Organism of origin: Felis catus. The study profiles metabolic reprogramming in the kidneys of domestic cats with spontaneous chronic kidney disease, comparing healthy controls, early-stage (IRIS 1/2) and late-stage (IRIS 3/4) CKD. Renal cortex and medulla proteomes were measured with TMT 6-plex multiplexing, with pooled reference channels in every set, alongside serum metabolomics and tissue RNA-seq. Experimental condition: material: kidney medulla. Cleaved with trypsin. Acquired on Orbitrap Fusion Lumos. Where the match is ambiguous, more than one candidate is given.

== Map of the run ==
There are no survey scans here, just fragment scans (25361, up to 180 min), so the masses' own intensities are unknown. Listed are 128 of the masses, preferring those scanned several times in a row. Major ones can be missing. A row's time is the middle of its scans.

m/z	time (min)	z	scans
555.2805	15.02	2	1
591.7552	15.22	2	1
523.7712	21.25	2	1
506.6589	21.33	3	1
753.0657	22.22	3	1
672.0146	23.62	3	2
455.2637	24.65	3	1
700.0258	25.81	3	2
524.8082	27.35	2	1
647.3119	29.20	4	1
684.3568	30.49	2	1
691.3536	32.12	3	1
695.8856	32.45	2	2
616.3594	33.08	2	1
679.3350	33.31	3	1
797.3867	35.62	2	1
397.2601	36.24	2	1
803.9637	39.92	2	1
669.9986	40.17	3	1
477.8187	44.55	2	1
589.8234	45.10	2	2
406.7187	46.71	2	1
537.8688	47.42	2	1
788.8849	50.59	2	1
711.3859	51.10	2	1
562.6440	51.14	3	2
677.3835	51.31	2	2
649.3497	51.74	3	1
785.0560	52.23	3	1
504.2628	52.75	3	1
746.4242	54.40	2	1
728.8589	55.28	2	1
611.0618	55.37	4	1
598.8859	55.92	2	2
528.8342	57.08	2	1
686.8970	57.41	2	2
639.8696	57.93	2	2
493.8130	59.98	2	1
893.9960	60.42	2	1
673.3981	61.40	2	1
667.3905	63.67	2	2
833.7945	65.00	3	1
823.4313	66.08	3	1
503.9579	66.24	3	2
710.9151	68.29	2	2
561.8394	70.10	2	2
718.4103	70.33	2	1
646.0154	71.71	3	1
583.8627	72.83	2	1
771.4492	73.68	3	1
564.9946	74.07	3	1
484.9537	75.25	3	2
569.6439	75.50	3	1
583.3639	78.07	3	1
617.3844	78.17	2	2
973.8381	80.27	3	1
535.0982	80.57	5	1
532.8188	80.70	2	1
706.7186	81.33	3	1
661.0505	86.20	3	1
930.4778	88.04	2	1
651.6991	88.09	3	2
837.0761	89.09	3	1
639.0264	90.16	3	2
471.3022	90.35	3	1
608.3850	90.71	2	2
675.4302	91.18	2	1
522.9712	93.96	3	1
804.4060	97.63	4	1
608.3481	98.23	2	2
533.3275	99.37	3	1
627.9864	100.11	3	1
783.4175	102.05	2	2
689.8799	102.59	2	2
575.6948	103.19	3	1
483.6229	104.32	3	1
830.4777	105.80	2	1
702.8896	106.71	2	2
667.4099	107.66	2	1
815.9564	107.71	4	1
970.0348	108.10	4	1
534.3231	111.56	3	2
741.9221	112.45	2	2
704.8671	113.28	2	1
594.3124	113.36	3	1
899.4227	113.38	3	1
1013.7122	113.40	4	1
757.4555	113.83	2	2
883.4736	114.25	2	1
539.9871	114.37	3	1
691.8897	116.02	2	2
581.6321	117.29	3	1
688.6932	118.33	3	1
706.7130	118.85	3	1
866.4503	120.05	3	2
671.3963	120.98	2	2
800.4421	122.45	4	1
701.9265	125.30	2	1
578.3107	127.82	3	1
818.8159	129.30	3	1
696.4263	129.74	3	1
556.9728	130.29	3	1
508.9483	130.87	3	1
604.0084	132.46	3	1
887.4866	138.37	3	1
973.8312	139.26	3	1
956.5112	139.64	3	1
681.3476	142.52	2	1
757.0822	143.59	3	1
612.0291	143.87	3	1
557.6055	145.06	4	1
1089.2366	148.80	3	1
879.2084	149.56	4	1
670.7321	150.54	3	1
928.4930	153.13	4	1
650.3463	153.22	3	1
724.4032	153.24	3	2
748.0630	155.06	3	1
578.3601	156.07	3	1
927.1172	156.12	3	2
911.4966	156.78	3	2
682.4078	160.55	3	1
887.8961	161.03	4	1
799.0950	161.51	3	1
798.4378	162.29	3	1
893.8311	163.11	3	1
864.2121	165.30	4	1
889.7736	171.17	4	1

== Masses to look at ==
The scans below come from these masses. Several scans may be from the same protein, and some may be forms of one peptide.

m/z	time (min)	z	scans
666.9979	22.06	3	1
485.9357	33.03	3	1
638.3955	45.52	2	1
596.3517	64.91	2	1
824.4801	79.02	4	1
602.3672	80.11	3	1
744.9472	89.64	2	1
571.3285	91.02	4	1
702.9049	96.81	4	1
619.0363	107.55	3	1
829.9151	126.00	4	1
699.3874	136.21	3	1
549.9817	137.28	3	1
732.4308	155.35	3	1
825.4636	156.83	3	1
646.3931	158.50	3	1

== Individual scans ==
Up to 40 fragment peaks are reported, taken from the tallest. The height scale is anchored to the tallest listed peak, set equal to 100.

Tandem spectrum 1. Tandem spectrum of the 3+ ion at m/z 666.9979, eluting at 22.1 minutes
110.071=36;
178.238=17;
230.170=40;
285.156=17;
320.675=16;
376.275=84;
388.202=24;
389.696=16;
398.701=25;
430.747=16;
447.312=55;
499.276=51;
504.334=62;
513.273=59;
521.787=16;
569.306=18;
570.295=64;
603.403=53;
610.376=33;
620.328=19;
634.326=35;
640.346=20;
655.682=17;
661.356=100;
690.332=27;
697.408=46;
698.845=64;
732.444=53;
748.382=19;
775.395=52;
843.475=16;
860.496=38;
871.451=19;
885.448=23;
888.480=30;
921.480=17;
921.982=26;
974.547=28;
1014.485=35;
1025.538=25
Peaks accounted for: {"110.071": "immonium H", "230.170": "cleaved tag", "285.156": "b3++", "320.675": "b4++", "376.275": "y1", "398.701": "b6-H2O++", "447.312": "y2", "569.306": "b3", "610.376": "y3", "640.346": "b4", "697.408": "y4", "885.448": "b7", "1014.485": "b8"}
Proposed peptide: (+229.16)-HMAASSAEC(+57.02)QSYAK(+229.16) [99%]

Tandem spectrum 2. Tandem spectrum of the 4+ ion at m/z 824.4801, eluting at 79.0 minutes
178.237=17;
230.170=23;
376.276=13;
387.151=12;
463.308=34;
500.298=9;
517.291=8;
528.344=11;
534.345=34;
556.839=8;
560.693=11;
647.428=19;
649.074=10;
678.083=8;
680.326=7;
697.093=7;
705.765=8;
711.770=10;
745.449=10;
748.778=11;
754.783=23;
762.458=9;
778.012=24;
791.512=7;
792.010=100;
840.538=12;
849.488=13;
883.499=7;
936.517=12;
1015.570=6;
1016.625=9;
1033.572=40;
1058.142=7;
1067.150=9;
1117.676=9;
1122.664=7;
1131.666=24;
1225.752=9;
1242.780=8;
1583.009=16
Peaks accounted for: {"230.170": "cleaved tag", "376.276": "y1", "387.151": "PSSD internal", "463.308": "y2", "500.298": "b5++", "517.291": "y8++", "528.344": "b8+++", "534.345": "y3", "556.839": "b6++", "560.693": "b9+++", "647.428": "y4", "649.074": "b12+++", "678.083": "b13+++", "711.770": "b14+++", "754.783": "b15+++", "762.458": "y5", "792.010": "b8++", "840.538": "b9++", "849.488": "y6", "883.499": "b19+++", "936.517": "y7", "1015.570": "y8-H2O", "1016.625": "b13++", "1033.572": "y8", "1058.142": "b14-H2O++", "1067.150": "b14++", "1122.664": "b15-H2O++", "1131.666": "b15++", "1225.752": "b7", "1583.009": "b8"}
Proposed peptide: (+229.16)-EK(+229.16)GPELLK(+229.16)PPPASTEPSSDLASK(+229.16) [99%]

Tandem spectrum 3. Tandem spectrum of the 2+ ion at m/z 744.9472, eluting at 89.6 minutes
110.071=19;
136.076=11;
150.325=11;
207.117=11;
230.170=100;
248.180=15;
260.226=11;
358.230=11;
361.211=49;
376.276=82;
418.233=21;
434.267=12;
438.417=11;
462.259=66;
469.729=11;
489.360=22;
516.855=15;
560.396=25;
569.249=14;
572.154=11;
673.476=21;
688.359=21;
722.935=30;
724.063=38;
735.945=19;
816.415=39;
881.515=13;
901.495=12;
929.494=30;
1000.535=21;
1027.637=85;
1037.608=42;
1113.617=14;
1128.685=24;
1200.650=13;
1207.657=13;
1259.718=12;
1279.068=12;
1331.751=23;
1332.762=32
Peaks accounted for: {"230.170": "cleaved tag", "361.211": "b1", "376.276": "y1", "434.267": "a2", "462.259": "b2", "489.360": "y2", "560.396": "y3", "673.476": "y4", "688.359": "b4", "735.945": "precursor-H2O++", "816.415": "b5", "929.494": "b6", "1000.535": "b7", "1027.637": "y7", "1113.617": "b8", "1128.685": "y8"}
Proposed peptide: (+229.16)-MTPEQLAIK(+229.16) [99%]

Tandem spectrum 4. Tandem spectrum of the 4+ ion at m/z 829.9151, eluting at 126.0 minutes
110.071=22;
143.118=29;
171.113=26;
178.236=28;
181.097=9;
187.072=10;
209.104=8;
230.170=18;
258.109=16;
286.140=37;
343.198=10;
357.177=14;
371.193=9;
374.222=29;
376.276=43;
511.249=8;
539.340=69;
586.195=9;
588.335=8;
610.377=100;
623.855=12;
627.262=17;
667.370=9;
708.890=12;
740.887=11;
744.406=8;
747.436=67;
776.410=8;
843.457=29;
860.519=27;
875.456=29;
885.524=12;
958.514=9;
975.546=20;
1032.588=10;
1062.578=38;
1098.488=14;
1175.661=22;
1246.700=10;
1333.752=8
Peaks accounted for: none
Proposed peptide: no peptide assigned

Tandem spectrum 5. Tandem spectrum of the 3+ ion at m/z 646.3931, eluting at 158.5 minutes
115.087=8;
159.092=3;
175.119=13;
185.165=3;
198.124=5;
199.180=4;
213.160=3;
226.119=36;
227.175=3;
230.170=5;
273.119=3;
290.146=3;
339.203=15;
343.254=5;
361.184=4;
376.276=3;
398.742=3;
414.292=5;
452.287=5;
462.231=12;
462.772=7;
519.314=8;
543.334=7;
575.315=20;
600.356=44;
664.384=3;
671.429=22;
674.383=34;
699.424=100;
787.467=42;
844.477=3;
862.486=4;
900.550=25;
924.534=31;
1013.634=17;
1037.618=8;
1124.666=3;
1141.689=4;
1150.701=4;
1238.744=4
Peaks accounted for: {"175.119": "y1", "185.165": "IV-CO internal", "198.124": "PQ-CO internal", "199.180": "LL-CO internal", "213.160": "IV internal", "226.119": "PQ internal", "227.175": "LL internal", "230.170": "cleaved tag", "273.119": "y2-NH3", "290.146": "y2", "339.203": "PQL internal", "343.254": "b1", "361.184": "y3", "414.292": "b2", "452.287": "PQLL internal", "462.231": "y4", "543.334": "b3", "575.315": "y5", "600.356": "b4", "671.429": "a5", "674.383": "y6", "699.424": "b5", "787.467": "y7", "900.550": "y8", "924.534": "b7", "1013.634": "y9", "1037.618": "b8", "1124.666": "y10-NH3", "1141.689": "y10", "1150.701": "b9", "1238.744": "y11"}
Proposed peptide: (+229.16)-IAEGVPQLLIVLTADR [99%]

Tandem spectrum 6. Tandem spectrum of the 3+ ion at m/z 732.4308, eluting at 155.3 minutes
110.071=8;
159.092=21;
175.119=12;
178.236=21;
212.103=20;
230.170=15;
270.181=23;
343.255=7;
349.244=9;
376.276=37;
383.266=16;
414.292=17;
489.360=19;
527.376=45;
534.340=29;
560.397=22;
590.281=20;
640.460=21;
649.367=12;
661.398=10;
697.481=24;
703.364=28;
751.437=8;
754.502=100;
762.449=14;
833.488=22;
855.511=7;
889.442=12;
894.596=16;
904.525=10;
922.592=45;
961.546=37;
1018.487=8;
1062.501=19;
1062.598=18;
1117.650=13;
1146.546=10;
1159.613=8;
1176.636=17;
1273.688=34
Peaks accounted for: {"175.119": "y1", "212.103": "PN internal", "230.170": "cleaved tag", "343.255": "b1", "414.292": "b2", "527.376": "b3", "534.340": "y4", "640.460": "b4", "649.367": "y5", "697.481": "b5", "754.502": "b6", "762.449": "y6", "833.488": "y7", "894.596": "a8", "904.525": "y8", "922.592": "b8", "961.546": "y9", "1062.598": "y10", "1159.613": "y11-NH3", "1176.636": "y11", "1273.688": "y12"}
Proposed peptide: (+229.16)-LALLGGPAPNTGAALDFVLR [99%]
Apparently also in the isolation window: (+229.16)-AC(+57.02)ELWEQILWDHPTDMLALK(+229.16) (4+), giving y1 376.276, y2 489.360, y3 560.397, b3 590.281, b4 703.364, b5 889.442, b6 1018.487, y8 1117.650, b7 1146.546

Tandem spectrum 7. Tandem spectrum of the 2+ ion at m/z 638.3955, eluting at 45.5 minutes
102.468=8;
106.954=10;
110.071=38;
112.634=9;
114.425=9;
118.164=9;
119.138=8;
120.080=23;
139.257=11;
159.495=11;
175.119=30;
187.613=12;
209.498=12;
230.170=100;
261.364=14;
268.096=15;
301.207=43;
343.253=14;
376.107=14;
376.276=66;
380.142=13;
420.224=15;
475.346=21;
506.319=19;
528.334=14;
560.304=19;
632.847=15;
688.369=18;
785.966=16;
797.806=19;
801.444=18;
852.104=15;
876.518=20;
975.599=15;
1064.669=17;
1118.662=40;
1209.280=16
Peaks accounted for: {"230.170": "cleaved tag", "301.207": "b1", "376.276": "y1", "475.346": "y2", "560.304": "b3", "688.369": "b4", "801.444": "b5", "876.518": "y5", "975.599": "y6"}
Proposed peptide: (+229.16)-AVC(+57.02)QLVK(+229.16) [99%]

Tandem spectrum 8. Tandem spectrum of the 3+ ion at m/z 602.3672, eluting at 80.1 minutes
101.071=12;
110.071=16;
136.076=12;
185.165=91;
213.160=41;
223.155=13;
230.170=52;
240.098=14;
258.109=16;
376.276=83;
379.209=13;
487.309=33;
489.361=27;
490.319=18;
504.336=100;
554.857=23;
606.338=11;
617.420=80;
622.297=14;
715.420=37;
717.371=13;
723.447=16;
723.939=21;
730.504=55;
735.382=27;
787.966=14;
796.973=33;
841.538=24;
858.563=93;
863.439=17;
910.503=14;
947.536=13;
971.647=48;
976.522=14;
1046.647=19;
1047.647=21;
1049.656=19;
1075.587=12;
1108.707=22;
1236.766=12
Peaks accounted for: {"101.071": "immonium Q", "110.071": "immonium H", "185.165": "a2", "213.160": "b2", "230.170": "cleaved tag", "240.098": "EQ-H2O internal", "258.109": "EQ internal", "376.276": "y1", "379.209": "QHI internal", "487.309": "y2-NH3", "504.336": "y2", "554.857": "y7++", "617.420": "y3", "715.420": "b12++", "723.939": "y10-NH3++", "730.504": "y4", "787.966": "y11-H2O++", "796.973": "y11++", "841.538": "y5-NH3", "858.563": "y5", "947.536": "b8", "971.647": "y6", "1075.587": "b9", "1108.707": "y7", "1236.766": "y8"}
Proposed peptide: VLEQVQHIQLLQK(+229.16) [99%]

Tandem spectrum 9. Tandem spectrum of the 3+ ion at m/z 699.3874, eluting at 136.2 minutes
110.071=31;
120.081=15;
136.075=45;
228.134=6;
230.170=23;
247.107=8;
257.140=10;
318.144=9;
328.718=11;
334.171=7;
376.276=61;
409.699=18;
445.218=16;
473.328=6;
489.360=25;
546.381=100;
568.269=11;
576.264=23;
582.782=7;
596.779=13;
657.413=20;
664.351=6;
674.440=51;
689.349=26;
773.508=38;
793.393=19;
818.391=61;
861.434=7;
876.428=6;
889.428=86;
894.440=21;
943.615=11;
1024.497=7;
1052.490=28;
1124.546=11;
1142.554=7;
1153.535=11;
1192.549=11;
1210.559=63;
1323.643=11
Peaks accounted for: {"136.075": "immonium Y", "228.134": "VQ internal", "230.170": "cleaved tag", "376.276": "y1", "489.360": "y2", "546.381": "y3", "576.264": "b3", "657.413": "y4-NH3", "674.440": "y4", "689.349": "b4", "773.508": "y5", "818.391": "b5", "861.434": "a6", "889.428": "b6", "943.615": "y7", "1024.497": "a7", "1052.490": "b7", "1153.535": "b8", "1192.549": "b9-H2O", "1210.559": "b9", "1323.643": "b10"}
Proposed peptide: (+229.16)-EGC(+57.02)LEAYTGIVQGLK(+229.16) [99%]

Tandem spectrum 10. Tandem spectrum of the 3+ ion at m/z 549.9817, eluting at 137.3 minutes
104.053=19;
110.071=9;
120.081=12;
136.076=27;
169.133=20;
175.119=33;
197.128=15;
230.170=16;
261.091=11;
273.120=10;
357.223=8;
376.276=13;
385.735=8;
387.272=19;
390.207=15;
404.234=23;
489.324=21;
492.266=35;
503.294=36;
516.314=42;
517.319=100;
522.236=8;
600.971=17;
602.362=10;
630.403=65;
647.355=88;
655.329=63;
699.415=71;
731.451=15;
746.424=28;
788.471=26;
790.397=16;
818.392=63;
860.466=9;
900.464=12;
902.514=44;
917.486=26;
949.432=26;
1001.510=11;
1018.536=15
Peaks accounted for: {"104.053": "immonium M", "175.119": "y1", "230.170": "cleaved tag", "261.091": "ME internal", "273.120": "TGN internal", "387.272": "y3", "404.234": "b2", "489.324": "a3", "516.314": "y4", "517.319": "b3", "630.403": "b4", "647.355": "y5", "731.451": "b5", "746.424": "y6", "788.471": "b6", "860.466": "y7", "900.464": "y8-NH3", "902.514": "b7", "917.486": "y8", "1001.510": "y9-NH3", "1018.536": "y9"}
Proposed peptide: (+229.16)-SSLLTGNVMELVR [99%]

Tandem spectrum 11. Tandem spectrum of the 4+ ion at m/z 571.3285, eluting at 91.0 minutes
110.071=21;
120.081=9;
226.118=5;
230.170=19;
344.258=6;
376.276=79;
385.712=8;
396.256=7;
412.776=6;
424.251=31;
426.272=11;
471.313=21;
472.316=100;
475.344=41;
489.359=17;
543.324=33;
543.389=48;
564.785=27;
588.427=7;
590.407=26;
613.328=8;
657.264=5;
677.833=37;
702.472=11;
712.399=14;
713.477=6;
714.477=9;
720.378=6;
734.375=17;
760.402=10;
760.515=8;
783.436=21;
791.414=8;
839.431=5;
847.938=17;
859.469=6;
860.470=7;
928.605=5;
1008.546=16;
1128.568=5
Peaks accounted for: {"110.071": "immonium H", "120.081": "immonium F", "230.170": "cleaved tag", "376.276": "y1", "475.344": "y2", "564.785": "b7++", "588.427": "y3", "657.264": "b5", "677.833": "b9++", "702.472": "y4", "734.375": "b10++", "839.431": "b12-NH3++", "847.938": "b12++", "1128.568": "b7"}
Proposed peptide: FDEHQNK(+229.16)PEILNLVK(+229.16) [99%]

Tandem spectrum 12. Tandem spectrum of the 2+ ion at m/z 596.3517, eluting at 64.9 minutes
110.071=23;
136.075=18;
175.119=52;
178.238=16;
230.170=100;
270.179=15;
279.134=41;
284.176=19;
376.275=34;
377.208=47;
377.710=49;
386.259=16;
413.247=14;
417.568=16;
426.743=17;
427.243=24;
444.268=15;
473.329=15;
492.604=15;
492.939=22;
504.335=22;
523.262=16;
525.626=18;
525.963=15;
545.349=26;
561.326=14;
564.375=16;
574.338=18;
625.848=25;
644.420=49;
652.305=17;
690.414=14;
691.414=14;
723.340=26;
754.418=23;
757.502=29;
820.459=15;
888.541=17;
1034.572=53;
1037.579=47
Peaks accounted for: {"175.119": "y1", "230.170": "cleaved tag", "545.349": "b3", "644.420": "b4", "757.502": "b5", "888.541": "b6"}
Proposed peptide: (+229.16)-TTLVIMER [99%]

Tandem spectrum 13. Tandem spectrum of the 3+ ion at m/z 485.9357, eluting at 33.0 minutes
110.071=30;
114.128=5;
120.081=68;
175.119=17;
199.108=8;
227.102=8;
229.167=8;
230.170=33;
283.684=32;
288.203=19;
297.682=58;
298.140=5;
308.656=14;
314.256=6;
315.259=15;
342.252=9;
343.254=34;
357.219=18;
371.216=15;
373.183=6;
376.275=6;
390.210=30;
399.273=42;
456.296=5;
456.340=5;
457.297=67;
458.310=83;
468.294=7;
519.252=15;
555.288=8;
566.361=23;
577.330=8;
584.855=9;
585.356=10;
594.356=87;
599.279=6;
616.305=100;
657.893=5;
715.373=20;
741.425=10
Peaks accounted for: {"110.071": "immonium H", "120.081": "immonium F", "175.119": "y1", "199.108": "PE-CO internal", "227.102": "PE internal", "230.170": "cleaved tag", "297.682": "b3++", "298.140": "PEA internal", "308.656": "y6++", "315.259": "a1", "343.254": "b1", "371.216": "b4++", "373.183": "y4-NH3", "390.210": "y4", "457.297": "b2", "519.252": "y5", "566.361": "a3", "577.330": "b3-NH3", "594.356": "b3", "599.279": "y6-NH3", "616.305": "y6", "715.373": "y7", "741.425": "b4"}
Proposed peptide: (+229.16)-LNHFVPEAGSR [99%]

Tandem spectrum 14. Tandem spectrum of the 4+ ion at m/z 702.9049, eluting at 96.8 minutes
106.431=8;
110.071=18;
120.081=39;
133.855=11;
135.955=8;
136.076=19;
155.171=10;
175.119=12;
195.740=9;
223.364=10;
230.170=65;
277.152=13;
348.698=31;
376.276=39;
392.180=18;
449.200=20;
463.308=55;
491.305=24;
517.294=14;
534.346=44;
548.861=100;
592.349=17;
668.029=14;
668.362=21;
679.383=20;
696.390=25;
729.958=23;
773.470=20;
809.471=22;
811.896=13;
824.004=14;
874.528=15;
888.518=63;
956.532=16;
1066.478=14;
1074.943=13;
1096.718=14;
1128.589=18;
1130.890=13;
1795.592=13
Compared with scan 2, this peptide measures about 486.30 Da lighter. The peaks in common include scan 2's y1, y2, y3 and y8++. Moved by the same mass, divided by the ion's charge: scan 2's b8 to 1096.718 (b6 here), b8++ to 548.861 (b6++ here), b13++ to 773.470 (b11++ here), b14++ to 824.004 (b12++ here), b15++ to 888.518 (b13++ here).
Peaks accounted for: {"230.170": "cleaved tag", "376.276": "y1", "463.308": "y2", "517.294": "y8++", "534.346": "y3", "548.861": "b6++", "729.958": "b10++", "773.470": "b11++", "824.004": "b12++", "888.518": "b13++", "1096.718": "b6"}
Proposed peptide: (+229.16)-GPELLK(+229.16)PPPASTEPSSDLASK(+229.16) [90%]

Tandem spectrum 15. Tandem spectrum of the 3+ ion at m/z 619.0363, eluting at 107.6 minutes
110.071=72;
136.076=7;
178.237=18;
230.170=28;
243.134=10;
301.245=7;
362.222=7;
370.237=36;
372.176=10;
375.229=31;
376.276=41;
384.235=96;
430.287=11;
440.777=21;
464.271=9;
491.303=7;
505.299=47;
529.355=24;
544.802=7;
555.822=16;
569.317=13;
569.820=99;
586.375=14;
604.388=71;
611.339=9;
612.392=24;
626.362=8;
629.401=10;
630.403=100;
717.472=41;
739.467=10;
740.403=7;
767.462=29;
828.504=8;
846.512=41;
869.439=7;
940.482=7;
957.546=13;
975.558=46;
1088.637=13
Peaks accounted for: {"110.071": "immonium H", "230.170": "cleaved tag", "243.134": "LE internal", "301.245": "a1", "372.176": "LEE internal", "375.229": "b5-H2O++", "376.276": "y1", "384.235": "b5++", "430.287": "b2", "440.777": "b6++", "505.299": "b7++", "529.355": "b3", "569.820": "b8++", "586.375": "y3-H2O", "604.388": "y3", "612.392": "b4-H2O", "626.362": "b9++", "630.403": "b4", "717.472": "y4", "739.467": "a5", "767.462": "b5", "828.504": "y5-H2O", "846.512": "y5", "957.546": "y6-H2O", "975.558": "y6", "1088.637": "y7"}
Proposed peptide: (+229.16)-VTVTHLEEIVEK(+229.16) [99%]

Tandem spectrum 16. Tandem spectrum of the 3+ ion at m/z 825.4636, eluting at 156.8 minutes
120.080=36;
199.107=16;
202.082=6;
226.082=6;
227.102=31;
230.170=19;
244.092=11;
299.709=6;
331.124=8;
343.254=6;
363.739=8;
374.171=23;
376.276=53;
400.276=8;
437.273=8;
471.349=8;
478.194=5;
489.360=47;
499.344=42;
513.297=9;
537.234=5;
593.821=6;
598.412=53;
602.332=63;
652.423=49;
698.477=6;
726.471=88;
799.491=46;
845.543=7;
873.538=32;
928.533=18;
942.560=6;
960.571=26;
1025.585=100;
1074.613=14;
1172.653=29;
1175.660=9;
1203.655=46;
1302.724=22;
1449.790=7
Peaks accounted for: {"120.080": "immonium F", "199.107": "PE-CO internal", "202.082": "SN internal", "226.082": "NE-H2O internal", "227.102": "PE internal", "230.170": "cleaved tag", "244.092": "NE internal", "331.124": "SNE internal", "343.254": "b1", "374.171": "FPE internal", "376.276": "y1", "400.276": "b2", "471.349": "a3", "478.194": "FSNE internal", "489.360": "y2", "499.344": "b3", "513.297": "y6++", "537.234": "PEFY internal", "598.412": "b4", "652.423": "y3", "698.477": "a5", "726.471": "b5", "799.491": "y4", "845.543": "a6", "873.538": "b6", "928.533": "y5", "942.560": "b7-H2O", "960.571": "b7", "1025.585": "y6", "1074.613": "b8", "1172.653": "y7", "1175.660": "a9", "1203.655": "b9", "1302.724": "b10", "1449.790": "b11"}
Proposed peptide: (+229.16)-IGVVQFSNEVFPEFYLK(+229.16) [99%]

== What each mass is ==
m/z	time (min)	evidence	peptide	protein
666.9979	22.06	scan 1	(+229.16)-HMAASSAEC(+57.02)QSYAK(+229.16)	RRBP1
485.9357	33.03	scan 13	(+229.16)-LNHFVPEAGSR	COL6A3
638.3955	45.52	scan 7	(+229.16)-AVC(+57.02)QLVK(+229.16)	WDR37
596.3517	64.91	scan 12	(+229.16)-TTLVIMER	KPNB1
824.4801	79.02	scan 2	(+229.16)-EK(+229.16)GPELLK(+229.16)PPPASTEPSSDLASK(+229.16)	RRBP1
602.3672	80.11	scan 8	VLEQVQHIQLLQK(+229.16)	FGA
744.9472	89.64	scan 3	(+229.16)-MTPEQLAIK(+229.16)	PSMD14
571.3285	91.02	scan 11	FDEHQNK(+229.16)PEILNLVK(+229.16)	COL6A3
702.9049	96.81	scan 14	(+229.16)-GPELLK(+229.16)PPPASTEPSSDLASK(+229.16)	RRBP1
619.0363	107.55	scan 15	(+229.16)-VTVTHLEEIVEK(+229.16)	RRBP1
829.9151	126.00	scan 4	unassigned	-
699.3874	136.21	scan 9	(+229.16)-EGC(+57.02)LEAYTGIVQGLK(+229.16)	KPNB1
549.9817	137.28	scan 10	(+229.16)-SSLLTGNVMELVR	FGA
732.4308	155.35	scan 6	(+229.16)-LALLGGPAPNTGAALDFVLR	COL6A3
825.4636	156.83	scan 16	(+229.16)-IGVVQFSNEVFPEFYLK(+229.16)	COL6A3
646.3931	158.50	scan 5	(+229.16)-IAEGVPQLLIVLTADR	COL6A3

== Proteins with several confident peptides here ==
- Scans 1, 2, 14 and 15: 4 peptides of Ribosome receptor lysine/proline rich domain-containing protein (RRBP1, A0ABI7VW46). These scans cover residues 1155-1177, 1236-1247 and 1272-1285 of its 1474 residues.
- Scans 5, 6, 11, 13 and 16: 5 peptides of Collagen type VI alpha 3 chain (COL6A3, A0ABI7X184). These scans cover residues 684-698, 892-911, 922-937, 1269-1285 and 1522-1532 of its 2972 residues.
- Scans 8 and 10: 2 peptides of Fibrinogen alpha chain (FGA, A0ABI7Z0H7). These scans cover residues 102-114 and 145-157 of its 901 residues.
- Scans 9 and 12: 2 peptides of Importin N-terminal domain-containing protein (KPNB1, A0ABI7XTL7). These scans cover residues 550-557 and 763-777 of its 876 residues.